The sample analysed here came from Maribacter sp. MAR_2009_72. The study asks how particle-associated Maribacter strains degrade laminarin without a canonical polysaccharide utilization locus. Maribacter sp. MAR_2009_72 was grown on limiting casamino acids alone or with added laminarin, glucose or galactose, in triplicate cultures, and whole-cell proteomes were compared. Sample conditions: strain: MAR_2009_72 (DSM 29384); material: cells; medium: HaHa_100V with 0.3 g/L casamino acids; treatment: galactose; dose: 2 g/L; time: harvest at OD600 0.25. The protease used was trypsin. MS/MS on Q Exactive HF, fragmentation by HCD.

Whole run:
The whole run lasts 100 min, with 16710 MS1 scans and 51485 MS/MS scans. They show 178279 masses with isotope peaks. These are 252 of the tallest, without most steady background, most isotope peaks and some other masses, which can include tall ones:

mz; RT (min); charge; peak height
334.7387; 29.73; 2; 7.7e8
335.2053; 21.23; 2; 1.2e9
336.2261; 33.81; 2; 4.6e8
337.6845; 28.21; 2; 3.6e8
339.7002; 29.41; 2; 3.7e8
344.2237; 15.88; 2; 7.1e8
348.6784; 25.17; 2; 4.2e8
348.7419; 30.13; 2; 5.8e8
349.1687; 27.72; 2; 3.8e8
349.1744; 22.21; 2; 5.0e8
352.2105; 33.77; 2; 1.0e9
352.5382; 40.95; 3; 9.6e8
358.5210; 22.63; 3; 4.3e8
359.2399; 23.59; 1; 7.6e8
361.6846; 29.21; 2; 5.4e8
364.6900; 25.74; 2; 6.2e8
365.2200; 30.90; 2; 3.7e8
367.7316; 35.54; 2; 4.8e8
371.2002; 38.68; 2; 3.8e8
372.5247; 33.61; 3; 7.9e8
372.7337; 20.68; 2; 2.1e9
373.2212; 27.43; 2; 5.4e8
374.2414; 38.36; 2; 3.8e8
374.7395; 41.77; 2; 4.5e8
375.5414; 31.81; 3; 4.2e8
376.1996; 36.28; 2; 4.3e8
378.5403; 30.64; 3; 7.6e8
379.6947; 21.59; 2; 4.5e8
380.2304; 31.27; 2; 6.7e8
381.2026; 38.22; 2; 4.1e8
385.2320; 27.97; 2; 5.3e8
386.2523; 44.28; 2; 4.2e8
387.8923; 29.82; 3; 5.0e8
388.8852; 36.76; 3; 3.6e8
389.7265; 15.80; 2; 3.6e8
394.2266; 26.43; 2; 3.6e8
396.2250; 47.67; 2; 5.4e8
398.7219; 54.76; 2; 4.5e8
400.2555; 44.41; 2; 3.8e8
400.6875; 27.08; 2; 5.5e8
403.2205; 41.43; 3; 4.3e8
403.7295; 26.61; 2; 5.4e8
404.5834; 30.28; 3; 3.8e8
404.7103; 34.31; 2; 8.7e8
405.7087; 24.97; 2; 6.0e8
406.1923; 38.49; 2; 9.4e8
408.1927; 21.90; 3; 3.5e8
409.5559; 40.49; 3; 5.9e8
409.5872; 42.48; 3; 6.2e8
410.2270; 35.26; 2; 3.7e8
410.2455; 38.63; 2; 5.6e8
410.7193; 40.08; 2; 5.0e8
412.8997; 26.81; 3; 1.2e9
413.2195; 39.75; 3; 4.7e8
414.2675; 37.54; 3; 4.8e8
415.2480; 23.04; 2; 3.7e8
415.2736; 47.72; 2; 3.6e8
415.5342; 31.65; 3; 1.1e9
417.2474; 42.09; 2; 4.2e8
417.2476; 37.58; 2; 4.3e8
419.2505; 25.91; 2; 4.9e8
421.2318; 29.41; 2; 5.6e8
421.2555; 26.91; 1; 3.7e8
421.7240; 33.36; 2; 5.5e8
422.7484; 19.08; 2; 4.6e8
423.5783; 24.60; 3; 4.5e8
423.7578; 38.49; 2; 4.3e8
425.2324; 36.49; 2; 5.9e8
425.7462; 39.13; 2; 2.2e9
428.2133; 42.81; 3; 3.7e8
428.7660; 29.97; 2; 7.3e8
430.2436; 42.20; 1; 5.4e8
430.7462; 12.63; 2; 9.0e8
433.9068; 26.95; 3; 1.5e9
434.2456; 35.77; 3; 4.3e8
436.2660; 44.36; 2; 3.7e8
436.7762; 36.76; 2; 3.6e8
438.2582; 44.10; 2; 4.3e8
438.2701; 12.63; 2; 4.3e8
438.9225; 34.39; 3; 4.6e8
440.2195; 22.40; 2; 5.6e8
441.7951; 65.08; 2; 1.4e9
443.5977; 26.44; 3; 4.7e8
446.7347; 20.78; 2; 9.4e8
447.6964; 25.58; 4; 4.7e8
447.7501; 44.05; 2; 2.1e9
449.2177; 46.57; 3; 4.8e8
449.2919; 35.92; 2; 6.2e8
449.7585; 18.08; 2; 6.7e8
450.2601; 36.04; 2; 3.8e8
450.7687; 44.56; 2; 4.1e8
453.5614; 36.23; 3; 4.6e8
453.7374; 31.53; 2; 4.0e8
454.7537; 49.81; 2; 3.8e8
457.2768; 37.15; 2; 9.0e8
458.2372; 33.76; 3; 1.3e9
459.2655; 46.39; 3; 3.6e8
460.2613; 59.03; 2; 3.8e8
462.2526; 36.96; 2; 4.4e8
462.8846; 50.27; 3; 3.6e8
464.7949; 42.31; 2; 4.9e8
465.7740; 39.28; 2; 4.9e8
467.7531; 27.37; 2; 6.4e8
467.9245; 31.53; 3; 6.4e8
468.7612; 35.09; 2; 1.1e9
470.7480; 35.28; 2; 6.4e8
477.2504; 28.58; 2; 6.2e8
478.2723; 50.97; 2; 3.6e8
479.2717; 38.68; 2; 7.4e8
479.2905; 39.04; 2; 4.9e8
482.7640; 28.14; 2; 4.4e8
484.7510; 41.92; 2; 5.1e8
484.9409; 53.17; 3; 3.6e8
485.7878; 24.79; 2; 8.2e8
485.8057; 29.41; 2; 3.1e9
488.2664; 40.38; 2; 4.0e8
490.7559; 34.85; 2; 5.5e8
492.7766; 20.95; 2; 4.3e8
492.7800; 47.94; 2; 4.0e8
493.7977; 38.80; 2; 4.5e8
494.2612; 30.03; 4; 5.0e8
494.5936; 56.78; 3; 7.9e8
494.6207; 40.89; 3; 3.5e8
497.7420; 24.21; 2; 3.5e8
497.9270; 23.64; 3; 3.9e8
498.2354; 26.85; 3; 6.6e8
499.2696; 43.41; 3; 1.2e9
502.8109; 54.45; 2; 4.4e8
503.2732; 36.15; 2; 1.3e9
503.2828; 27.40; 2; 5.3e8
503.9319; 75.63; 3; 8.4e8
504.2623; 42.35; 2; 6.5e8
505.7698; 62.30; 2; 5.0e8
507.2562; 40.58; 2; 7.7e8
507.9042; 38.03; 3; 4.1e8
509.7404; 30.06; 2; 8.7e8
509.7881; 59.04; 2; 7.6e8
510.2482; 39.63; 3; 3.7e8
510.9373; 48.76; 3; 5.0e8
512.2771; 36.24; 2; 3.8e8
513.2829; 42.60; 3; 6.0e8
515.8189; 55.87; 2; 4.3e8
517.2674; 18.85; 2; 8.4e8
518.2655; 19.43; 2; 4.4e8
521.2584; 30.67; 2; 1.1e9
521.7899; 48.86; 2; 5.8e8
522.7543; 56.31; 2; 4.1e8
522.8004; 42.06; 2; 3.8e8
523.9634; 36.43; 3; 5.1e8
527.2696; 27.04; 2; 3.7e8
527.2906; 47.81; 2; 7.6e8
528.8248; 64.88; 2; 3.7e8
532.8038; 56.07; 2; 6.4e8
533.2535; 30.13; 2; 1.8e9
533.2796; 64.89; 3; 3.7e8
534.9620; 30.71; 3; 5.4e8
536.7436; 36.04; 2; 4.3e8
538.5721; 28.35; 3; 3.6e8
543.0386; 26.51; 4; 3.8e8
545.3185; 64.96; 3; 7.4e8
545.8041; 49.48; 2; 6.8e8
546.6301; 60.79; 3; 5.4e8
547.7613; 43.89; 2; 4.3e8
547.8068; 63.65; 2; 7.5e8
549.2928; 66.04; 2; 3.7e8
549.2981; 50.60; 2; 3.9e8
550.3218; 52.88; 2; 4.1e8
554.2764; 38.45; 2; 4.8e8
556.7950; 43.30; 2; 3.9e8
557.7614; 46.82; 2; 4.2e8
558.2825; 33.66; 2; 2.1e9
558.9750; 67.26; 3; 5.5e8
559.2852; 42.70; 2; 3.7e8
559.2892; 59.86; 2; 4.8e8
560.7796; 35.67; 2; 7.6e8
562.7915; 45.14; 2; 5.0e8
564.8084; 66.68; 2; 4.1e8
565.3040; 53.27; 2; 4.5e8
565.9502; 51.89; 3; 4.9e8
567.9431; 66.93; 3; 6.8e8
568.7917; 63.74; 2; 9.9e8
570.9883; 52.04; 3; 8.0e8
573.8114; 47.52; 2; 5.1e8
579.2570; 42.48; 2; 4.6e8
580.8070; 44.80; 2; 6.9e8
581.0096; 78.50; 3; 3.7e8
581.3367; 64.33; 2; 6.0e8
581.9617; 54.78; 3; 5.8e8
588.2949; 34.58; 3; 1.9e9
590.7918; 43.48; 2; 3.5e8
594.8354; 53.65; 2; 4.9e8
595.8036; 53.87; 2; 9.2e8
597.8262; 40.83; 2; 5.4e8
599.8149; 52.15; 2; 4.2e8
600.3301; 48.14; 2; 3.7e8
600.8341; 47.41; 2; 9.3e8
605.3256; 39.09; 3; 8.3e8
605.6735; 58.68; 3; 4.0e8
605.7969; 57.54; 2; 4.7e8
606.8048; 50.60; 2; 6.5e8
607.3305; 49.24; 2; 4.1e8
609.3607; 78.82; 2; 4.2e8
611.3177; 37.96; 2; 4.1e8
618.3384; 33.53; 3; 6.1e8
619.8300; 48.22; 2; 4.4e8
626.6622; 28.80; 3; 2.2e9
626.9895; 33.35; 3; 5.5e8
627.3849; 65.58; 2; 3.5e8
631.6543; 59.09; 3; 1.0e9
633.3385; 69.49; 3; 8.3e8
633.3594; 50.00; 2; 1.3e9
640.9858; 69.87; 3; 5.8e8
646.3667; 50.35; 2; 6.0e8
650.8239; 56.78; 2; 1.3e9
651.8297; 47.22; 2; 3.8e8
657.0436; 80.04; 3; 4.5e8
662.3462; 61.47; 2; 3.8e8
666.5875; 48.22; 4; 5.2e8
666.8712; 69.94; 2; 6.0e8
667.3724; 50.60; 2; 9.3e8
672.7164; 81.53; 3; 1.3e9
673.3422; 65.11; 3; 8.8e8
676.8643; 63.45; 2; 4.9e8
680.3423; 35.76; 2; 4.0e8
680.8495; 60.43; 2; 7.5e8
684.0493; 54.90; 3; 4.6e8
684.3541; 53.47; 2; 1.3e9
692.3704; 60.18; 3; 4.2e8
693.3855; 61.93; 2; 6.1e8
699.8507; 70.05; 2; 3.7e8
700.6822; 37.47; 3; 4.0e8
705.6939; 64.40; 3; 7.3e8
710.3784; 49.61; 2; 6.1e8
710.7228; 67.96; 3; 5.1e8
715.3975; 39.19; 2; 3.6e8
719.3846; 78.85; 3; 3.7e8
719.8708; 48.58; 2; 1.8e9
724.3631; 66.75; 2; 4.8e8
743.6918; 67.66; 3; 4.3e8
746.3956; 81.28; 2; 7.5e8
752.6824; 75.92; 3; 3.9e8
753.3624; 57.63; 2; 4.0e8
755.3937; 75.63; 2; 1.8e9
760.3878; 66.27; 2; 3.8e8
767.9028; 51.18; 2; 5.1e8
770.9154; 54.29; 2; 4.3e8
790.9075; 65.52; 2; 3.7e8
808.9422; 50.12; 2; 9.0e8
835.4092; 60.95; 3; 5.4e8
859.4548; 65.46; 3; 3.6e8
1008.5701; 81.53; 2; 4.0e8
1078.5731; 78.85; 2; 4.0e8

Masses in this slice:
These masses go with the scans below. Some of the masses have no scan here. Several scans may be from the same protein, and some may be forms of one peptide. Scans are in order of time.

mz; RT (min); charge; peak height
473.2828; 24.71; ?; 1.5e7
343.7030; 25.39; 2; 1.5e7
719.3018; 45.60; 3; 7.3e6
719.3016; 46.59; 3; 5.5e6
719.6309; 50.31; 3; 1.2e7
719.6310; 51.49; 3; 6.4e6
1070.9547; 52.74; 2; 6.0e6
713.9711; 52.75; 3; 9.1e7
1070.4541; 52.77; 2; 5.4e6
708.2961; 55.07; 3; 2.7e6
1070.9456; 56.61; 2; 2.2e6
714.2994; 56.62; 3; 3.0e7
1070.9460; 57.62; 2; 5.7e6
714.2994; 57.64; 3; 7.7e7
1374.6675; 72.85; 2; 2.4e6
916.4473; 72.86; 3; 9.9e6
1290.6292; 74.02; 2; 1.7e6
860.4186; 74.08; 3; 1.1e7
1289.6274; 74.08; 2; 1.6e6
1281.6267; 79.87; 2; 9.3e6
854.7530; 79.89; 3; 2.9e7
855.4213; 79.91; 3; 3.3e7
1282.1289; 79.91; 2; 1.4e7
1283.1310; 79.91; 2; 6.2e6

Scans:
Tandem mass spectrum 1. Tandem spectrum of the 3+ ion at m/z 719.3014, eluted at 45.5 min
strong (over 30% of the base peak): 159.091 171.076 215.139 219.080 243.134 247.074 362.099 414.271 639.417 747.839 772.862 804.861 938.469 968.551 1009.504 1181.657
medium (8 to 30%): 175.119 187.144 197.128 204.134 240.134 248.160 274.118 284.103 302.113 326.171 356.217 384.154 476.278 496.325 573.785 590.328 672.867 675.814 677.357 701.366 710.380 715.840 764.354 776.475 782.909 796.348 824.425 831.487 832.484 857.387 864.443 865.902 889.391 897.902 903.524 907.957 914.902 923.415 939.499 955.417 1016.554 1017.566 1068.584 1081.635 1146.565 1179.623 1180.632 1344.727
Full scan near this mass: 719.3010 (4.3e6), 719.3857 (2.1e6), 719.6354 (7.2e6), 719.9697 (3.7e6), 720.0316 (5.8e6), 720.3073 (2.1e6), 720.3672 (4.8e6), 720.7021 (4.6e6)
Fragment assignments: 175.119 = y1, 476.278 = y4, 590.328 = y5, 677.357 = y6, 824.425 = y7, 938.469 = y8, 1009.504 = y9, 1146.565 = y10, 573.785 = y10^2+, 675.814 = y12^2+, 747.839 = y14^2+, 804.861 = y15^2+, 897.902 = y16^2+, 955.417 = y17^2+, 247.074 = b2, 362.099 = b3, 715.840 = y14-64^2+, 772.862 = y15-64^2+, 796.348 = y15-17^2+, 865.902 = y16-64^2+, 889.391 = y16-17^2+, 923.415 = y17-64^2+, 219.080 = a2, 159.091 = imm. W
Peptide matches:
1) DMDWNGSGM(ox)HANFSNSTLR 99%
Probable co-eluting peptide: LTESYGYYIEYHPKPLGK (3+, m/z 720.03): 204.134 = y2, 215.139 = b2, 414.271 = y4, 639.417 = y6, 776.475 = y7, 1068.584 = y9, 1344.727 = y11

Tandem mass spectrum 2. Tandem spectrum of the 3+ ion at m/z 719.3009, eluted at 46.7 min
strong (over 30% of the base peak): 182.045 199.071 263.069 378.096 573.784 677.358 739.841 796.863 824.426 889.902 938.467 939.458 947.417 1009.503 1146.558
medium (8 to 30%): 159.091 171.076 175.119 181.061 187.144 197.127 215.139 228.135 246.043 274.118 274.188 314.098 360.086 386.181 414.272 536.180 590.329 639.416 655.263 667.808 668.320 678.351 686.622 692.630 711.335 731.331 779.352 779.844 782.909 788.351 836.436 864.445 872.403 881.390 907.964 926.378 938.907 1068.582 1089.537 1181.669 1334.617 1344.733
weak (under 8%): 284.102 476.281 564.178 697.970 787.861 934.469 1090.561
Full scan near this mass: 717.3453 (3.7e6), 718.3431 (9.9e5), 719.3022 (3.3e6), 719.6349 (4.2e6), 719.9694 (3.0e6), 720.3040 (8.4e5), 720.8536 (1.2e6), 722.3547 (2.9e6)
Same precursor as scan 1. A modification may sit on another residue here, which would move the fragments between the two sites. Shared peaks include that scan's y4, y5, y6, y7, y8, y9, y10 and y10^2+.
Fragment assignments: 175.119 = y1, 476.281 = y4, 590.329 = y5, 677.358 = y6, 824.426 = y7, 938.467 = y8, 1009.503 = y9, 1146.558 = y10, 573.784 = y10^2+, 1334.617 = y12, 667.808 = y12^2+, 711.335 = y13^2+, 739.841 = y14^2+, 796.863 = y15^2+, 889.902 = y16^2+, 947.417 = y17^2+, 263.069 = b2, 378.096 = b3, 564.178 = b4, 731.331 = y14-17^2+, 787.861 = y15-18^2+, 788.351 = y15-17^2+, 881.390 = y16-17^2+, 938.907 = y17-17^2+, 199.071 = b2-64, 314.098 = b3-64, 360.086 = b3-18, 536.180 = a4, 697.970 = precursor-64^3+, 187.144 = TL-28 internal, 197.127 = TL-18 internal, 215.139 = TL internal, 159.091 = imm. W
Peptide matches:
1) DM(ox)DWNGSGMHANFSNSTLR 99%

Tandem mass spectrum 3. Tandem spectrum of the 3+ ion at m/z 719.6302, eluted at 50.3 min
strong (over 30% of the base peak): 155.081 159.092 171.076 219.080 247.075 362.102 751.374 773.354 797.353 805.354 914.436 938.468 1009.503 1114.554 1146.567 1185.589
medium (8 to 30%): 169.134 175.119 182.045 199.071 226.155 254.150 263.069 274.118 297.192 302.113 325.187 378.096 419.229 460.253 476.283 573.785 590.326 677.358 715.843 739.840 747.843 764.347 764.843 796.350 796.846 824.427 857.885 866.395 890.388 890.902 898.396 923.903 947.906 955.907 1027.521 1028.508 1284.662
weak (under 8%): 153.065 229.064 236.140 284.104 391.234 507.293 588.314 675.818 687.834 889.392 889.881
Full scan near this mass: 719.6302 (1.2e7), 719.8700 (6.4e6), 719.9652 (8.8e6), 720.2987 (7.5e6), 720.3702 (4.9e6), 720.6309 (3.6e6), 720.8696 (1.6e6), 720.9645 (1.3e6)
Compared with scan 1, the neutral mass is about 0.99 Da heavier. Shared peaks include that scan's y6, y7, y8, y9, y10, y10^2+, y12^2+ and y14^2+. Shifted by that mass, divided by the ion's charge: that scan's y15^2+ to 805.354, y16^2+ to 898.396, y17^2+ to 955.907.
Fragment assignments: 175.119 = y1, 476.283 = y4, 590.326 = y5, 677.358 = y6, 824.427 = y7, 938.468 = y8, 1009.503 = y9, 1146.567 = y10, 573.785 = y10^2+, 675.818 = y12^2+, 747.843 = y14^2+, 805.354 = y15^2+, 898.396 = y16^2+, 955.907 = y17^2+, 247.075 = b2, 362.102 = b3, 715.843 = y14-64^2+, 773.354 = y15-64^2+, 796.350 = y15-18^2+, 796.846 = y15-17^2+, 866.395 = y16-64^2+, 889.392 = y16-18^2+, 889.881 = y16-17^2+, 923.903 = y17-64^2+, 229.064 = b2-18, 219.080 = a2, 274.118 = DW-28 internal, 302.113 = DW internal, 159.092 = imm. W, 797.353 = y15-17^2+ isotope, 890.388 = y16-17^2+ isotope
Peptide matches:
1) DMDWN(deam)GSGM(ox)HANFSNSTLR 99%

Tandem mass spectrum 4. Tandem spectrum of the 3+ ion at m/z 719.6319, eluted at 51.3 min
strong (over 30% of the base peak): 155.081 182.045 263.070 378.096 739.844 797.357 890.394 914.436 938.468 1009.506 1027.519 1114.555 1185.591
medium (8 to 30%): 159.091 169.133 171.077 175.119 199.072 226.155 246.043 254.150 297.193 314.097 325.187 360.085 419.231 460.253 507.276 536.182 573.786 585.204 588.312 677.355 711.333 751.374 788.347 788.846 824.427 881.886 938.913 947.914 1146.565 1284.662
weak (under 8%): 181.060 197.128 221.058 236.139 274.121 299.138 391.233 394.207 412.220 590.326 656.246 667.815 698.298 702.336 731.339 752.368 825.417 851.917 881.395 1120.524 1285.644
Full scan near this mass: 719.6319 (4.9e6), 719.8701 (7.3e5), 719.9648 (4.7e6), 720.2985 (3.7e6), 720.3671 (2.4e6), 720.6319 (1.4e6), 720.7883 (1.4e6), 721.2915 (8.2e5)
The same precursor as scan 3. A modification may sit on another residue here, which would move the fragments between the two sites. The peaks in common include scan 3's y1, y5, y6, y7, y8, y9, y10 and y10^2+.
Fragment assignments: 175.119 = y1, 590.326 = y5, 677.355 = y6, 824.427 = y7, 938.468 = y8, 1009.506 = y9, 1146.565 = y10, 573.786 = y10^2+, 667.815 = y12^2+, 711.333 = y13^2+, 739.844 = y14^2+, 797.357 = y15^2+, 890.394 = y16^2+, 947.914 = y17^2+, 263.070 = b2, 378.096 = b3, 788.347 = y15-18^2+, 788.846 = y15-17^2+, 881.395 = y16-18^2+, 881.886 = y16-17^2+, 938.913 = y17-18^2+, 199.072 = b2-64, 314.097 = b3-64, 360.085 = b3-18, 698.298 = precursor-64^3+, 159.091 = imm. W
Peptide matches:
1) DM(ox)DWN(deam)GSGMHANFSNSTLR 99%

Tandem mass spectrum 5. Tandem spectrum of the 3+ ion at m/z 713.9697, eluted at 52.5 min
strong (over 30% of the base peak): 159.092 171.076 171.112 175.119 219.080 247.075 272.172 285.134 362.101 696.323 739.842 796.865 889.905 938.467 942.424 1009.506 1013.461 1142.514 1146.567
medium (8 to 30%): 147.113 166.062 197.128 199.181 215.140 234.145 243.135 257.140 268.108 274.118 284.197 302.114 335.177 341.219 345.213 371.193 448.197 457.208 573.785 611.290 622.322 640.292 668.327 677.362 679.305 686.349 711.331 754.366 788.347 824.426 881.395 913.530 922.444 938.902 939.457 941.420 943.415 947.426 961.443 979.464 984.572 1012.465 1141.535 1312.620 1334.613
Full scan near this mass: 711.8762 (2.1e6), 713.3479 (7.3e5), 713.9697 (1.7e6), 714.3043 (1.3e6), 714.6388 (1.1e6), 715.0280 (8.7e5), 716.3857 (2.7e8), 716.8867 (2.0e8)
Compared with scan 2, this peptide measures about 15.99 Da lighter. The peaks in common include scan 2's y10, y10^2+, y12, y13^2+, y14^2+, y15^2+, y16^2+ and y17^2+. Shifted by that mass: scan 2's b2 to 247.075, b3 to 362.101.
Fragment assignments: 175.119 = y1, 677.362 = y6, 824.426 = y7, 938.467 = y8, 1009.506 = y9, 1146.567 = y10, 573.785 = y10^2+, 1334.613 = y12, 711.331 = y13^2+, 739.842 = y14^2+, 796.865 = y15^2+, 889.905 = y16^2+, 947.426 = y17^2+, 247.075 = b2, 362.101 = b3, 788.347 = y15-17^2+, 881.395 = y16-17^2+, 938.902 = y17-17^2+, 219.080 = a2, 197.128 = TL-18 internal, 215.140 = TL internal, 274.118 = DW-28 internal, 302.114 = DW internal, 159.092 = imm. W
Peptide matches:
1) DMDWNGSGMHANFSNSTLR 99%

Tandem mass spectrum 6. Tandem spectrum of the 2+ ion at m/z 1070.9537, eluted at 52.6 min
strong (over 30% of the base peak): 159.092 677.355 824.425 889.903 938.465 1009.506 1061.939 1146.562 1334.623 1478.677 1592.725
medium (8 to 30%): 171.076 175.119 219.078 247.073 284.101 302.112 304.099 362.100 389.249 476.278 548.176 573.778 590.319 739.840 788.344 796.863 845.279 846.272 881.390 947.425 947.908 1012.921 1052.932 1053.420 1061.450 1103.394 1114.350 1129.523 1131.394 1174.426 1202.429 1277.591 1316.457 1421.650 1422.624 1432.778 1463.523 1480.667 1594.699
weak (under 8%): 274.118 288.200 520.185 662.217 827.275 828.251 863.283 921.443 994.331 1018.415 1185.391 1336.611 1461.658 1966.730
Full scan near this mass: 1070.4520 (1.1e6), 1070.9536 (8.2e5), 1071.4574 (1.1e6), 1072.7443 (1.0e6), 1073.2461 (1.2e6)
Fragment assignments: 175.119 = y1, 288.200 = y2, 389.249 = y3, 476.278 = y4, 590.319 = y5, 677.355 = y6, 824.425 = y7, 938.465 = y8, 1009.506 = y9, 1146.562 = y10, 573.778 = y10^2+, 1277.591 = y11, 1334.623 = y12, 1421.650 = y13, 1478.677 = y14, 739.840 = y14^2+, 1592.725 = y15, 796.863 = y15^2+, 889.903 = y16^2+, 947.425 = y17^2+, 1012.921 = y18^2+, 247.073 = b2, 362.100 = b3, 548.176 = b4, 662.217 = b5, 863.283 = b8, 994.331 = b9, 1131.394 = b10, 1202.429 = b11, 1316.457 = b12, 1463.523 = b13, 921.443 = y8-17, 1129.523 = y10-17, 1461.658 = y14-17, 788.344 = y15-17^2+, 881.390 = y16-17^2+, 845.279 = b8-18, 846.272 = b8-17, 1114.350 = b10-17, 1185.391 = b11-17, 219.078 = a2, 520.185 = a4, 1103.394 = a10, 1061.450 = precursor-18^2+, 1061.939 = precursor-17^2+, 274.118 = DW-28 internal, 302.112 = DW internal, 159.092 = imm. W
Peptide matches:
1) DMDWNGSGMHANFSNSTLR isolated at M+1 99%

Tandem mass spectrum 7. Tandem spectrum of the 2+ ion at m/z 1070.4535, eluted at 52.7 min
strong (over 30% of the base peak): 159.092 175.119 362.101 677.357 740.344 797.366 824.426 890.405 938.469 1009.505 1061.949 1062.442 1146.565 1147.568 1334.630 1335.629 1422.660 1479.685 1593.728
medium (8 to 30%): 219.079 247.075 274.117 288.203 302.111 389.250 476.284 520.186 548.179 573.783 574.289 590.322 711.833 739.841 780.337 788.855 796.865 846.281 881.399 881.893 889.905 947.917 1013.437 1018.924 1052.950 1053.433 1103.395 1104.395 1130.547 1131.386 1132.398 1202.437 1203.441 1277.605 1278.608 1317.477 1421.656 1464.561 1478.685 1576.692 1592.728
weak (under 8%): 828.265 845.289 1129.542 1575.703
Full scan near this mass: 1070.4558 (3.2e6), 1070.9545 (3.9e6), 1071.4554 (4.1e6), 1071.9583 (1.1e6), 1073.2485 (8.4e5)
The same neutral mass as scan 5, at another charge and at about the same time. Shared peaks include that scan's y8, y9, y10, y10^2+, y12, y14^2+, y15^2+ and y16^2+.
Fragment assignments: 175.119 = y1, 288.203 = y2, 389.250 = y3, 476.284 = y4, 590.322 = y5, 677.357 = y6, 824.426 = y7, 938.469 = y8, 1009.505 = y9, 1146.565 = y10, 573.783 = y10^2+, 1277.605 = y11, 1334.630 = y12, 1421.656 = y13, 1478.685 = y14, 739.841 = y14^2+, 1592.728 = y15, 796.865 = y15^2+, 889.905 = y16^2+, 247.075 = b2, 362.101 = b3, 548.179 = b4, 1202.437 = b11, 1129.542 = y10-17, 1575.703 = y15-17, 881.399 = y16-17^2+, 845.289 = b8-18, 219.079 = a2, 520.186 = a4, 274.117 = DW-28 internal, 302.111 = DW internal, 159.092 = imm. W, 881.893 = y16-17^2+ isotope, 1130.547 = y10-17 isotope, 1147.568 = y10 isotope, 1278.608 = y11 isotope, 1335.629 = y12 isotope
Peptide matches:
1) DMDWNGSGMHANFSNSTLR 99%

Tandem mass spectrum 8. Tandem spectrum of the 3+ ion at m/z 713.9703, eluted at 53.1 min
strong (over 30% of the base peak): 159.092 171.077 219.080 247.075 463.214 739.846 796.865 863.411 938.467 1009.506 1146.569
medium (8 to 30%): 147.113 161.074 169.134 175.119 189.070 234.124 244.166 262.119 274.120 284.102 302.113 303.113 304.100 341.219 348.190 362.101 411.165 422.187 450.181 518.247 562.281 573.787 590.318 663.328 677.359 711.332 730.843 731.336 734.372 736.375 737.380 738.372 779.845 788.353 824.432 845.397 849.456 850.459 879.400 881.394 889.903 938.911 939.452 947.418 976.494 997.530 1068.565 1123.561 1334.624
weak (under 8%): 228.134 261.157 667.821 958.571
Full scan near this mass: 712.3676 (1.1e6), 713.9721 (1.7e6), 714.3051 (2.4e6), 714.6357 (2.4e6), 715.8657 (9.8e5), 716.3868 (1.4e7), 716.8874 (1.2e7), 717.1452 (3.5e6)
Same precursor as scan 5. Recurring here: that scan's y10, y10^2+, y12, y13^2+, y14^2+, y15^2+, y16^2+ and y17^2+.
Fragment assignments: 175.119 = y1, 590.318 = y5, 677.359 = y6, 824.432 = y7, 938.467 = y8, 1009.506 = y9, 1146.569 = y10, 573.787 = y10^2+, 1334.624 = y12, 667.821 = y12^2+, 711.332 = y13^2+, 739.846 = y14^2+, 796.865 = y15^2+, 889.903 = y16^2+, 947.418 = y17^2+, 247.075 = b2, 362.101 = b3, 730.843 = y14-18^2+, 731.336 = y14-17^2+, 788.353 = y15-17^2+, 881.394 = y16-17^2+, 938.911 = y17-17^2+, 219.080 = a2, 161.074 = GM-28 internal, 189.070 = GM internal, 234.124 = NF-28 internal, 262.119 = NF internal, 274.120 = DW-28 internal, 302.113 = DW internal, 159.092 = imm. W
Peptide matches:
1) DMDWNGSGMHANFSNSTLR 99%

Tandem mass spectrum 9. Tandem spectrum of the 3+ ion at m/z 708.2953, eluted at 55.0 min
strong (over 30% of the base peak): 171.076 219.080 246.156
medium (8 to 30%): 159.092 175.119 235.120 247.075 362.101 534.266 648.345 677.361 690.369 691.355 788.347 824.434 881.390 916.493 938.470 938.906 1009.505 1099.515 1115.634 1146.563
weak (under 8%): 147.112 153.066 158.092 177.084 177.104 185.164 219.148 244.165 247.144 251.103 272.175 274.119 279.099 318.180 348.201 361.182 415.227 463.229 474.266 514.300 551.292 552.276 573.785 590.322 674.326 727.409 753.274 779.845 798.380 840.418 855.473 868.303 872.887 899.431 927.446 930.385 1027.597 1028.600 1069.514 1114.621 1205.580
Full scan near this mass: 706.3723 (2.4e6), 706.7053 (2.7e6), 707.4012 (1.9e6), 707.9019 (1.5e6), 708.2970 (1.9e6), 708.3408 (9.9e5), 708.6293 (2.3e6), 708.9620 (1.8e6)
Against scan 5, the neutral mass is about 17.02 Da lighter. Shared peaks include scan 5's b3, y1, y6, y7, y8, y9, y10 and y10^2+. Moved by the same mass, divided by the ion's charge: that scan's y15^2+ to 788.347, y16^2+ to 881.390, y17^2+ to 938.906.
Fragment assignments: 175.119 = y1, 590.322 = y5, 677.361 = y6, 824.434 = y7, 938.470 = y8, 1009.505 = y9, 1146.563 = y10, 573.785 = y10^2+, 788.347 = y15^2+, 881.390 = y16^2+, 938.906 = y17^2+, 247.075 = b2, 362.101 = b3, 158.092 = y1-17, 779.845 = y15-17^2+, 872.887 = y16-17^2+, 930.385 = y17-17^2+, 219.080 = a2, 159.092 = imm. W
Peptide matches:
1) DMDWN(-nh3)GSGMHANFSNSTLR 70%

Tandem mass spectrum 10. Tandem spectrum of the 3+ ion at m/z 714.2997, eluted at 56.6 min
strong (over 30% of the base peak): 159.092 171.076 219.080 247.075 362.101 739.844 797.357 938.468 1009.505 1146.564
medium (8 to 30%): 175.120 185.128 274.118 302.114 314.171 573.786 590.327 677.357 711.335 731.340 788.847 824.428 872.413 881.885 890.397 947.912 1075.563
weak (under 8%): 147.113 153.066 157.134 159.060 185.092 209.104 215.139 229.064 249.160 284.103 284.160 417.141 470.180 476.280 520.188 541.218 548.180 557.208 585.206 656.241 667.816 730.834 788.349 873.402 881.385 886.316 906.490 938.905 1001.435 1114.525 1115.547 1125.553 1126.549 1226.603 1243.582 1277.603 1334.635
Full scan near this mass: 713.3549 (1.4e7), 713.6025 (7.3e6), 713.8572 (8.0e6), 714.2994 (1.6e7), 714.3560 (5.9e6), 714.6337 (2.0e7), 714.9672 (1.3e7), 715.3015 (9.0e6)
Compared with scan 7, the neutral mass is about 0.98 Da heavier. The peaks in common include scan 7's y7, y8, y9, y10, y10^2+, y11, y12 and y14^2+. Moved by the same mass, divided by the ion's charge: that scan's y15^2+ to 797.357, y16^2+ to 890.397.
Fragment assignments: 175.120 = y1, 476.280 = y4, 590.327 = y5, 677.357 = y6, 824.428 = y7, 938.468 = y8, 1009.505 = y9, 1146.564 = y10, 573.786 = y10^2+, 1277.603 = y11, 1334.635 = y12, 667.816 = y12^2+, 711.335 = y13^2+, 739.844 = y14^2+, 797.357 = y15^2+, 890.397 = y16^2+, 947.912 = y17^2+, 247.075 = b2, 362.101 = b3, 548.180 = b4, 730.834 = y14-18^2+, 788.349 = y15-18^2+, 788.847 = y15-17^2+, 881.385 = y16-18^2+, 881.885 = y16-17^2+, 938.905 = y17-18^2+, 229.064 = b2-18, 219.080 = a2, 520.188 = a4, 209.104 = HA internal, 215.139 = TL internal, 274.118 = DW-28 internal, 302.114 = DW internal, 417.141 = DWN(deam) internal, 159.092 = imm. W, 731.340 = y14-18^2+ isotope
Peptide matches:
1) DMDWN(deam)GSGMHANFSNSTLR 99%

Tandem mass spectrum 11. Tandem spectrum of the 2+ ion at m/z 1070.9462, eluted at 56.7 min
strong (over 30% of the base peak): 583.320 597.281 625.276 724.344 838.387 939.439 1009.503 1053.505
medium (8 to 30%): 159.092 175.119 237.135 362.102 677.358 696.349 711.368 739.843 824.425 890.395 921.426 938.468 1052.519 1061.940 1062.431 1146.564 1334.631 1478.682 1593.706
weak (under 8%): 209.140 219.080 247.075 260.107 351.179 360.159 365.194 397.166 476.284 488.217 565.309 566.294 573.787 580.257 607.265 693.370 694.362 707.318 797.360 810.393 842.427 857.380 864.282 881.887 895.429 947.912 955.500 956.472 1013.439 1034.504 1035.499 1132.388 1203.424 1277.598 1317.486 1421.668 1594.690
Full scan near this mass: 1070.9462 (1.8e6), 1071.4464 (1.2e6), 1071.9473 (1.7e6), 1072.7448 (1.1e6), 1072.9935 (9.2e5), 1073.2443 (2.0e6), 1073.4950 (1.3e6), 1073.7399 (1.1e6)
The same neutral mass as scan 10, at another charge and at about the same time. Shared peaks include scan 10's y10, y10^2+, y11, y12, y14^2+, y15^2+, y16^2+ and y17^2+.
Fragment assignments: 175.119 = y1, 476.284 = y4, 677.358 = y6, 824.425 = y7, 938.468 = y8, 1009.503 = y9, 1146.564 = y10, 573.787 = y10^2+, 1277.598 = y11, 1334.631 = y12, 1421.668 = y13, 1478.682 = y14, 739.843 = y14^2+, 1593.706 = y15, 797.360 = y15^2+, 890.395 = y16^2+, 947.912 = y17^2+, 1013.439 = y18^2+, 247.075 = b2, 362.102 = b3, 864.282 = b8, 1132.388 = b10, 1203.424 = b11, 881.887 = y16-17^2+, 219.080 = a2, 1061.940 = precursor-18^2+, 1062.431 = precursor-17^2+, 397.166 = GMHA internal, 159.092 = imm. W
Peptide matches:
1) DMDWN(deam)GSGMHANFSNSTLR 99%

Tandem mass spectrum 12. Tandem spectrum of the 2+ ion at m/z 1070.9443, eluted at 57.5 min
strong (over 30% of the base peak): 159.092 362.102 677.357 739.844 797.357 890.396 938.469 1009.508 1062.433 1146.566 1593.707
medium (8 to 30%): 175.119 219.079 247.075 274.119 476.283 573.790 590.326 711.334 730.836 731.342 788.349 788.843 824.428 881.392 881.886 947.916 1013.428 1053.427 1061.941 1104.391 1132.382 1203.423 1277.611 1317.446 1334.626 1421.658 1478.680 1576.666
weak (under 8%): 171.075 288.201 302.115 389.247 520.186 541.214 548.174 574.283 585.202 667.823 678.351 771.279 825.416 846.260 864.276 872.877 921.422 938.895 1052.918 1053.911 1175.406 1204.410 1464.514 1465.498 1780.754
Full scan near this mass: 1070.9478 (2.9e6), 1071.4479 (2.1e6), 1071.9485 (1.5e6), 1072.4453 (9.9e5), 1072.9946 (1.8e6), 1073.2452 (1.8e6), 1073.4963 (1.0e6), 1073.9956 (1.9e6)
Same neutral mass as scan 10, in a different charge state. Shared peaks include that scan's y11, y12, y12^2+, y13^2+, y14^2+, y15^2+, y16^2+ and y17^2+.
Fragment assignments: 175.119 = y1, 288.201 = y2, 389.247 = y3, 476.283 = y4, 590.326 = y5, 677.357 = y6, 824.428 = y7, 938.469 = y8, 1009.508 = y9, 1146.566 = y10, 573.790 = y10^2+, 1277.611 = y11, 1334.626 = y12, 667.823 = y12^2+, 1421.658 = y13, 711.334 = y13^2+, 1478.680 = y14, 739.844 = y14^2+, 1593.707 = y15, 797.357 = y15^2+, 890.396 = y16^2+, 947.916 = y17^2+, 1013.428 = y18^2+, 247.075 = b2, 362.102 = b3, 864.276 = b8, 1132.382 = b10, 1203.423 = b11, 730.836 = y14-18^2+, 1576.666 = y15-17, 788.349 = y15-18^2+, 788.843 = y15-17^2+, 881.392 = y16-18^2+, 881.886 = y16-17^2+, 219.079 = a2, 1104.391 = a10, 1061.941 = precursor-18^2+, 1062.433 = precursor-17^2+, 274.119 = DW-28 internal, 302.115 = DW internal, 159.092 = imm. W, 731.342 = y14-18^2+ isotope
Peptide matches:
1) DMDWN(deam)GSGMHANFSNSTLR 99%

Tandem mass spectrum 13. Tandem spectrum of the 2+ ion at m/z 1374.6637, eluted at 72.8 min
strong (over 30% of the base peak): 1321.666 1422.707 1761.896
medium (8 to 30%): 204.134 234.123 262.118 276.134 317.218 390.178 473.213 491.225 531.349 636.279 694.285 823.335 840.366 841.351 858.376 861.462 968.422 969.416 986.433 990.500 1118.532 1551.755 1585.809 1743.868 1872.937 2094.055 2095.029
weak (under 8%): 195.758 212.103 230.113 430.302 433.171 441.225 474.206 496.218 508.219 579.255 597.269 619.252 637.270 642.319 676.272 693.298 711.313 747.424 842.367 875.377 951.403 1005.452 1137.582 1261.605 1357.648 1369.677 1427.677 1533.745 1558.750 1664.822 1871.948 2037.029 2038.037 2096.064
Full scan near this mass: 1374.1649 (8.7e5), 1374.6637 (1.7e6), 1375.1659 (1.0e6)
Fragment assignments: 204.134 = y2, 317.218 = y3, 430.302 = y4, 531.349 = y5, 747.424 = y7, 861.462 = y8, 990.500 = y9, 1137.582 = y10, 1321.666 = y12, 1422.707 = y13, 1551.755 = y14, 1664.822 = y15, 1761.896 = y16, 2037.029 = y18, 2094.055 = y19, 262.118 = b2, 390.178 = b3, 491.225 = b4, 711.313 = b6, 858.376 = b7, 986.433 = b8, 1533.745 = y14-18, 1743.868 = y16-18, 1871.948 = y17-18, 1872.937 = y17-17, 473.213 = b4-18, 636.279 = b5-18, 637.270 = b5-17, 693.298 = b6-18, 694.285 = b6-17, 840.366 = b7-18, 841.351 = b7-17, 968.422 = b8-18, 969.416 = b8-17, 234.123 = a2, 212.103 = QT-18 internal, 230.113 = QT internal, 276.134 = FQ internal, 496.218 = YGFQ internal, 2038.037 = y18 isotope
Peptide matches:
1) NFQTYGFQPIETPSFENSETLLGK isolated at M+1 90%

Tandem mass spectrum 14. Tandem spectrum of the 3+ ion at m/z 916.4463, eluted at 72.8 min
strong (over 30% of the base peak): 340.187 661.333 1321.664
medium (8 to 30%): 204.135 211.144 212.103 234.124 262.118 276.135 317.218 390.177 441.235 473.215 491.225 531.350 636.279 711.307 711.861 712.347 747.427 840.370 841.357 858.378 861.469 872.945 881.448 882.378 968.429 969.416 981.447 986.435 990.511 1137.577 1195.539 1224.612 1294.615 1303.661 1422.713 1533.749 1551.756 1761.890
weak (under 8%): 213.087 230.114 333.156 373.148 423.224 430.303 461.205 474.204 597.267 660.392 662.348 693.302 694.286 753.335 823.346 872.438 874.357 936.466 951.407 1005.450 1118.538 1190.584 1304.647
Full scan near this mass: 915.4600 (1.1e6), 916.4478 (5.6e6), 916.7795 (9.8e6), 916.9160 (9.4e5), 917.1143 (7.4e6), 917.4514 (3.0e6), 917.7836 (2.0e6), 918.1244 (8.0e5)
Fragment assignments: 204.135 = y2, 317.218 = y3, 430.303 = y4, 531.350 = y5, 660.392 = y6, 747.427 = y7, 861.469 = y8, 990.511 = y9, 1137.577 = y10, 1224.612 = y11, 1321.664 = y12, 661.333 = y12^2+, 1422.713 = y13, 711.861 = y13^2+, 1551.756 = y14, 1761.890 = y16, 881.448 = y16^2+, 262.118 = b2, 390.177 = b3, 491.225 = b4, 711.307 = b6, 858.378 = b7, 986.435 = b8, 1303.661 = y12-18, 1304.647 = y12-17, 1533.749 = y14-18, 872.438 = y16-18^2+, 936.466 = y17-18^2+, 373.148 = b3-17, 473.215 = b4-18, 474.204 = b4-17, 636.279 = b5-18, 693.302 = b6-18, 694.286 = b6-17, 840.370 = b7-18, 841.357 = b7-17, 968.429 = b8-18, 969.416 = b8-17, 234.124 = a2, 211.144 = PI internal, 212.103 = QT-18 internal, 230.114 = QT internal, 276.135 = FQ internal, 333.156 = GFQ internal, 340.187 = PIE internal, 441.235 = PIET internal, 461.205 = PSFE internal, 872.945 = y16-18^2+ isotope
Peptide matches:
1) NFQTYGFQPIETPSFENSETLLGK 99%

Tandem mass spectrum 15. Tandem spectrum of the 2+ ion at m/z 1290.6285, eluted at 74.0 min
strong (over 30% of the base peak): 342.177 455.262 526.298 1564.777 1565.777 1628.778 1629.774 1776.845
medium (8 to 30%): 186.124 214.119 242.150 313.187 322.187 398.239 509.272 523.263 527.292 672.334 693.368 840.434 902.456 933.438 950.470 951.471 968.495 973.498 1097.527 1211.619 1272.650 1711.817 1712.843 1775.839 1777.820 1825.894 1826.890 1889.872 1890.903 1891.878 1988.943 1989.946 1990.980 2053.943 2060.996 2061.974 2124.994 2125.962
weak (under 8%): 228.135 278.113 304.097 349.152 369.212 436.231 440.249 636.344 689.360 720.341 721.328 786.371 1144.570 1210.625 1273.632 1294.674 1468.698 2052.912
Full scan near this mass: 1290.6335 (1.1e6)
Fragment assignments: 322.187 = y2, 436.231 = y3, 523.263 = y4, 636.344 = y5, 693.368 = y6, 840.434 = y7, 968.495 = y8, 1097.527 = y9, 1210.625 = y10, 1628.778 = y14, 1775.839 = y15, 1889.872 = y16, 214.119 = b2, 342.177 = b3, 455.262 = b4, 526.298 = b5, 689.360 = b6, 950.470 = b8, 951.471 = y8-17, 1564.777 = y14-64, 1825.894 = y16-64, 1988.943 = y17-64, 509.272 = b5-17, 672.334 = b6-17, 786.371 = b7-17, 933.438 = b8-17, 2124.994 = b19-18, 2125.962 = b19-17, 186.124 = a2, 228.135 = VQ internal, 242.150 = QL internal, 278.113 = YN internal, 313.187 = QLA internal, 349.152 = AYN internal, 1211.619 = y10 isotope, 1565.777 = y14-64 isotope, 1629.774 = y14 isotope, 1776.845 = y15 isotope, 1826.890 = y16-64 isotope, 1989.946 = y17-64 isotope
Peptide matches:
1) NVQLAYNFPSSM(ox)IEQFGLSNFR isolated at M+2 99%

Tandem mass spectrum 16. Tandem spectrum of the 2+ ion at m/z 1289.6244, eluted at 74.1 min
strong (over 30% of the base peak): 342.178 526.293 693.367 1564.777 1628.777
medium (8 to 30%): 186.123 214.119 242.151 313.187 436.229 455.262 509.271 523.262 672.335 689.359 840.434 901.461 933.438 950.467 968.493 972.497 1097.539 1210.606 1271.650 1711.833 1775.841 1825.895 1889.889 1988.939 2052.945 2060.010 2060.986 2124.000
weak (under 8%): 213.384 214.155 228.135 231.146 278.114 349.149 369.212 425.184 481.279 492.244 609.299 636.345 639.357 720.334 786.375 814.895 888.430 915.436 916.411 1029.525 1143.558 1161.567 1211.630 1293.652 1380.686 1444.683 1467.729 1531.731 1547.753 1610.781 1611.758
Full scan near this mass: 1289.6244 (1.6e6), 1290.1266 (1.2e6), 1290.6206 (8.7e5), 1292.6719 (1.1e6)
Fragment assignments: 436.229 = y3, 523.262 = y4, 636.345 = y5, 693.367 = y6, 840.434 = y7, 968.493 = y8, 1097.539 = y9, 1210.606 = y10, 1444.683 = y12, 1531.731 = y13, 1628.777 = y14, 814.895 = y14^2+, 1775.841 = y15, 888.430 = y15^2+, 1889.889 = y16, 2052.945 = y17, 2124.000 = y18, 214.119 = b2, 342.178 = b3, 455.262 = b4, 526.293 = b5, 689.359 = b6, 950.467 = b8, 1293.652 = y11-64, 1380.686 = y12-64, 1467.729 = y13-64, 1564.777 = y14-64, 1611.758 = y14-17, 1711.833 = y15-64, 1825.895 = y16-64, 1988.939 = y17-64, 509.271 = b5-17, 672.335 = b6-17, 786.375 = b7-17, 933.438 = b8-17, 1029.525 = b9-18, 186.123 = a2, 214.155 = QL-28 internal, 228.135 = VQ internal, 242.151 = QL internal, 278.114 = YN internal, 313.187 = QLA internal, 349.149 = AYN internal, 425.184 = YNF internal
Peptide matches:
1) NVQLAYNFPSSM(ox)IEQFGLSNFR 99%

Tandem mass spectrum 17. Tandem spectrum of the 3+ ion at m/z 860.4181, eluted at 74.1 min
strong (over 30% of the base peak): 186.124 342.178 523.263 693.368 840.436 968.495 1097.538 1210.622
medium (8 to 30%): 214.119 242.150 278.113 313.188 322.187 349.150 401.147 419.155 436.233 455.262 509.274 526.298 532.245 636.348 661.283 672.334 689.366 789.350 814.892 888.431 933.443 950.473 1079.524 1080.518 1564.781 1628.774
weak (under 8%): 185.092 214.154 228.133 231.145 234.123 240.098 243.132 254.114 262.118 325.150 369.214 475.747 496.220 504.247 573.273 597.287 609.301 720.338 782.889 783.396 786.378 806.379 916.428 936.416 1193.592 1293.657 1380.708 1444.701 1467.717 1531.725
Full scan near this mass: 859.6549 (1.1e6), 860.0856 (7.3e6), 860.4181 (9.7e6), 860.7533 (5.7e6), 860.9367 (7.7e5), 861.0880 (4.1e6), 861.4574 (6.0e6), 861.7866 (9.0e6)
Fragment assignments: 322.187 = y2, 436.233 = y3, 523.263 = y4, 636.348 = y5, 693.368 = y6, 840.436 = y7, 968.495 = y8, 1097.538 = y9, 1210.622 = y10, 1444.701 = y12, 1531.725 = y13, 1628.774 = y14, 814.892 = y14^2+, 888.431 = y15^2+, 214.119 = b2, 342.178 = b3, 455.262 = b4, 526.298 = b5, 689.366 = b6, 950.473 = b8, 475.747 = y8-18^2+, 1079.524 = y9-18, 1080.518 = y9-17, 1193.592 = y10-17, 1293.657 = y11-64, 1467.717 = y13-64, 1564.781 = y14-64, 782.889 = y14-64^2+, 806.379 = y14-17^2+, 325.150 = b3-17, 509.274 = b5-17, 672.334 = b6-17, 786.378 = b7-17, 933.443 = b8-17, 186.124 = a2, 185.092 = PS internal, 214.154 = QL-28 internal, 228.133 = VQ internal, 234.123 = NF-28 internal, 242.150 = QL internal, 243.132 = IE internal, 262.118 = NF internal, 278.113 = YN internal, 313.188 = QLA internal, 349.150 = AYN internal, 496.220 = AYNF internal, 532.245 = PSSM(ox)I internal, 661.283 = PSSM(ox)IE internal, 783.396 = y14-64^2+ isotope
Peptide matches:
1) NVQLAYNFPSSM(ox)IEQFGLSNFR isolated at M+1 99%

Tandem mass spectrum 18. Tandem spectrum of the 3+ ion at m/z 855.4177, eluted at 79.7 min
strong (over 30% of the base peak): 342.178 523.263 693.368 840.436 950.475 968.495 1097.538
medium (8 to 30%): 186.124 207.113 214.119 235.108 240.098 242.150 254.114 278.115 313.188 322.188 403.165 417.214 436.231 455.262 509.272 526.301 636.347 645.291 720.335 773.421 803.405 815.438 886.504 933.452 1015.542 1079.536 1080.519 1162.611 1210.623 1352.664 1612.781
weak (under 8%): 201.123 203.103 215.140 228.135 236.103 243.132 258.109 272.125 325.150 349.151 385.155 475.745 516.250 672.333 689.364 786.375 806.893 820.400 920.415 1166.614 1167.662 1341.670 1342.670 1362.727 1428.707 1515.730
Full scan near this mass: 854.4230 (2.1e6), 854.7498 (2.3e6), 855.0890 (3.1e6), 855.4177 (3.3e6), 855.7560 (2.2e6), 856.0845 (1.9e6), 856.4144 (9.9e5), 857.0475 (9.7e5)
Fragment assignments: 322.188 = y2, 436.231 = y3, 523.263 = y4, 636.347 = y5, 693.368 = y6, 840.436 = y7, 968.495 = y8, 1097.538 = y9, 1210.623 = y10, 1341.670 = y11, 1428.707 = y12, 1515.730 = y13, 1612.781 = y14, 806.893 = y14^2+, 214.119 = b2, 342.178 = b3, 455.262 = b4, 526.301 = b5, 689.364 = b6, 803.405 = b7, 950.475 = b8, 475.745 = y8-18^2+, 1079.536 = y9-18, 1080.519 = y9-17, 325.150 = b3-17, 509.272 = b5-17, 672.333 = b6-17, 786.375 = b7-17, 933.452 = b8-17, 186.124 = a2, 201.123 = LS internal, 207.113 = AY-28 internal, 215.140 = IE-28 internal, 228.135 = VQ internal, 235.108 = AY internal, 240.098 = EQ-18 internal, 242.150 = QL internal, 243.132 = IE internal, 254.114 = PSS-18 internal, 258.109 = EQ internal, 272.125 = PSS internal, 278.115 = YN internal, 313.188 = QLA internal, 349.151 = AYN internal, 403.165 = PSSM internal, 516.250 = PSSMI internal, 645.291 = PSSMIE internal, 1342.670 = y11 isotope
Peptide matches:
1) NVQLAYNFPSSMIEQFGLSNFR isolated at M+2 99%

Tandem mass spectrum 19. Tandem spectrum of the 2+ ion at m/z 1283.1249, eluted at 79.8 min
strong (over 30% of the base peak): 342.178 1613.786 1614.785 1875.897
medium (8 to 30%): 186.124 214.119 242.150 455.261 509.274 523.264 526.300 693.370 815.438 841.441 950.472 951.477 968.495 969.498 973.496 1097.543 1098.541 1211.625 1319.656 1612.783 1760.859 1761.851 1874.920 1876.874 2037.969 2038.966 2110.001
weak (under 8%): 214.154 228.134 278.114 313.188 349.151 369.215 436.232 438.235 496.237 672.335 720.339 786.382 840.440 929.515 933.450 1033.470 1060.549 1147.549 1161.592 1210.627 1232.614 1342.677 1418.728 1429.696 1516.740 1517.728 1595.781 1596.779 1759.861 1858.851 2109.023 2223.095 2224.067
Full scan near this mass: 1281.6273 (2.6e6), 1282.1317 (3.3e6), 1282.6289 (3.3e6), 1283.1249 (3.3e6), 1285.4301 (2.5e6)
Fragment assignments: 436.232 = y3, 523.264 = y4, 693.370 = y6, 840.440 = y7, 968.495 = y8, 1097.543 = y9, 1210.627 = y10, 1612.783 = y14, 1759.861 = y15, 214.119 = b2, 342.178 = b3, 455.261 = b4, 526.300 = b5, 950.472 = b8, 951.477 = y8-17, 438.235 = b4-17, 509.274 = b5-17, 672.335 = b6-17, 786.382 = b7-17, 933.450 = b8-17, 2109.023 = b19-18, 2110.001 = b19-17, 2224.067 = b20-17, 186.124 = a2, 313.188 = QLA internal, 349.151 = AYN internal, 841.441 = y7 isotope, 969.498 = y8 isotope, 1098.541 = y9 isotope, 1211.625 = y10 isotope, 1613.786 = y14 isotope, 1614.785 = y14 2nd isotope, 1760.859 = y15 isotope, 1761.851 = y15 2nd isotope
Peptide matches:
1) NVQLAYNFPSSMIEQFGLSNFR isolated at M+3 80%
2) NVQLAYNFPSSMIEQ(deam)FGLSNFR isolated at M+2 10%
3) NVQLAYN(deam)FPSSMIEQFGLSNFR isolated at M+2 5%

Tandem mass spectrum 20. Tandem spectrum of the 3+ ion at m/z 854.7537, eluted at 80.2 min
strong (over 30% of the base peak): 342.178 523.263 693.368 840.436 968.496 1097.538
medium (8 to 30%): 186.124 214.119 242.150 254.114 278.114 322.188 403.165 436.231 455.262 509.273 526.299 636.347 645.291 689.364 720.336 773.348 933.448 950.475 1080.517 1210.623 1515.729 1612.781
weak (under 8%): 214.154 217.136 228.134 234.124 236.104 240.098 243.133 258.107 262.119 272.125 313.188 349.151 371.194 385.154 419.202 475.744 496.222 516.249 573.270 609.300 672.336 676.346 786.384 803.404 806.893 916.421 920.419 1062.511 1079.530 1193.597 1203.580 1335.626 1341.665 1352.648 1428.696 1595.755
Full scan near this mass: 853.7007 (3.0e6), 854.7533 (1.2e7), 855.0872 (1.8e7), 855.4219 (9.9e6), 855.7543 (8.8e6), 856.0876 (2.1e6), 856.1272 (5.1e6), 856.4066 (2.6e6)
Compared with scan 16, the neutral mass is about 15.99 Da lighter. Shared peaks include that scan's y3, y4, y5, y6, y7, y8, y9 and y10. Shifted by that mass, divided by the ion's charge: that scan's y12 to 1428.696, y13 to 1515.729, y14 to 1612.781, y14^2+ to 806.893.
Fragment assignments: 322.188 = y2, 436.231 = y3, 523.263 = y4, 636.347 = y5, 693.368 = y6, 840.436 = y7, 968.496 = y8, 1097.538 = y9, 1210.623 = y10, 1341.665 = y11, 1428.696 = y12, 1515.729 = y13, 1612.781 = y14, 806.893 = y14^2+, 214.119 = b2, 342.178 = b3, 455.262 = b4, 526.299 = b5, 689.364 = b6, 803.404 = b7, 950.475 = b8, 419.202 = y3-17, 676.346 = y6-17, 475.744 = y8-18^2+, 1079.530 = y9-18, 1080.517 = y9-17, 1193.597 = y10-17, 1595.755 = y14-17, 509.273 = b5-17, 672.336 = b6-17, 786.384 = b7-17, 933.448 = b8-17, 1203.580 = b11-18, 186.124 = a2, 214.154 = QL-28 internal, 228.134 = VQ internal, 234.124 = NF-28 internal, 240.098 = EQ-18 internal, 242.150 = QL internal, 243.133 = IE internal, 254.114 = PSS-18 internal, 258.107 = EQ internal, 262.119 = NF internal, 272.125 = PSS internal, 278.114 = YN internal, 313.188 = QLA internal, 349.151 = AYN internal, 371.194 = IEQ internal, 403.165 = PSSM internal, 496.222 = AYNF internal, 516.249 = PSSMI internal, 645.291 = PSSMIE internal
Peptide matches:
1) NVQLAYNFPSSMIEQFGLSNFR 99%

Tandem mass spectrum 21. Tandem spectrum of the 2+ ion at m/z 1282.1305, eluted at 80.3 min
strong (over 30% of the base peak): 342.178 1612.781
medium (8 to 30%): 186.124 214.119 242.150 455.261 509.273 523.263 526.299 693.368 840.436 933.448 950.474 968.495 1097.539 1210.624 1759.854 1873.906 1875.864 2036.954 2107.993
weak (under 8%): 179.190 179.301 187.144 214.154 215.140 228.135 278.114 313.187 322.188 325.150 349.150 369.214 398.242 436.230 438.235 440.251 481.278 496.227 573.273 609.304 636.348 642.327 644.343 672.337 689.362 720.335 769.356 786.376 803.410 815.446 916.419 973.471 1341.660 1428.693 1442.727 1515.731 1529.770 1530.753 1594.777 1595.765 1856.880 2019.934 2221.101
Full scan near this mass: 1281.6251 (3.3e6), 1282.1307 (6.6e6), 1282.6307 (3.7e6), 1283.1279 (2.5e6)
Fragment assignments: 322.188 = y2, 436.230 = y3, 523.263 = y4, 636.348 = y5, 693.368 = y6, 840.436 = y7, 968.495 = y8, 1097.539 = y9, 1210.624 = y10, 1341.660 = y11, 1428.693 = y12, 1515.731 = y13, 1612.781 = y14, 1759.854 = y15, 1873.906 = y16, 2036.954 = y17, 2107.993 = y18, 214.119 = b2, 342.178 = b3, 455.261 = b4, 526.299 = b5, 689.362 = b6, 803.410 = b7, 950.474 = b8, 1595.765 = y14-17, 1856.880 = y16-17, 2019.934 = y17-17, 325.150 = b3-17, 438.235 = b4-17, 509.273 = b5-17, 672.337 = b6-17, 786.376 = b7-17, 933.448 = b8-17, 186.124 = a2, 214.154 = QL-28 internal, 228.135 = VQ internal, 242.150 = QL internal, 278.114 = YN internal, 313.187 = QLA internal, 349.150 = AYN internal
Peptide matches:
1) NVQLAYNFPSSMIEQFGLSNFR isolated at M+1 99%

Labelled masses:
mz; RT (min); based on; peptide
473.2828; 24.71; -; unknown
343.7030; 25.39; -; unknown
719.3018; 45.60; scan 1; DMDWNGSGM(ox)HANFSNSTLR
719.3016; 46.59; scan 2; DM(ox)DWNGSGMHANFSNSTLR
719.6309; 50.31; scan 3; DMDWN(deam)GSGM(ox)HANFSNSTLR
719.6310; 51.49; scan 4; DM(ox)DWN(deam)GSGMHANFSNSTLR
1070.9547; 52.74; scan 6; DMDWNGSGMHANFSNSTLR isolated at M+1
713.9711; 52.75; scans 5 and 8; DMDWNGSGMHANFSNSTLR
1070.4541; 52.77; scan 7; DMDWNGSGMHANFSNSTLR
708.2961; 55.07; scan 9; DMDWN(-nh3)GSGMHANFSNSTLR (uncertain)
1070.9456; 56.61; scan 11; DMDWN(deam)GSGMHANFSNSTLR
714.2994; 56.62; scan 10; DMDWN(deam)GSGMHANFSNSTLR
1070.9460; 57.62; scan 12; DMDWN(deam)GSGMHANFSNSTLR
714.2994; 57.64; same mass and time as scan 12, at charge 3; DMDWN(deam)GSGMHANFSNSTLR
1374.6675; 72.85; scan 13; NFQTYGFQPIETPSFENSETLLGK isolated at M+1
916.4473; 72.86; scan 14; NFQTYGFQPIETPSFENSETLLGK
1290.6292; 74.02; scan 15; NVQLAYNFPSSM(ox)IEQFGLSNFR isolated at M+2
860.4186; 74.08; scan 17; NVQLAYNFPSSM(ox)IEQFGLSNFR isolated at M+1
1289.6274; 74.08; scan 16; NVQLAYNFPSSM(ox)IEQFGLSNFR
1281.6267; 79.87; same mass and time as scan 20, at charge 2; NVQLAYNFPSSMIEQFGLSNFR
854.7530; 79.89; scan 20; NVQLAYNFPSSMIEQFGLSNFR
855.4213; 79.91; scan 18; NVQLAYNFPSSMIEQFGLSNFR isolated at M+2
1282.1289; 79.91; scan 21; NVQLAYNFPSSMIEQFGLSNFR isolated at M+1
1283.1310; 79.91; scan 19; NVQLAYNFPSSMIEQFGLSNFR isolated at M+3 (uncertain)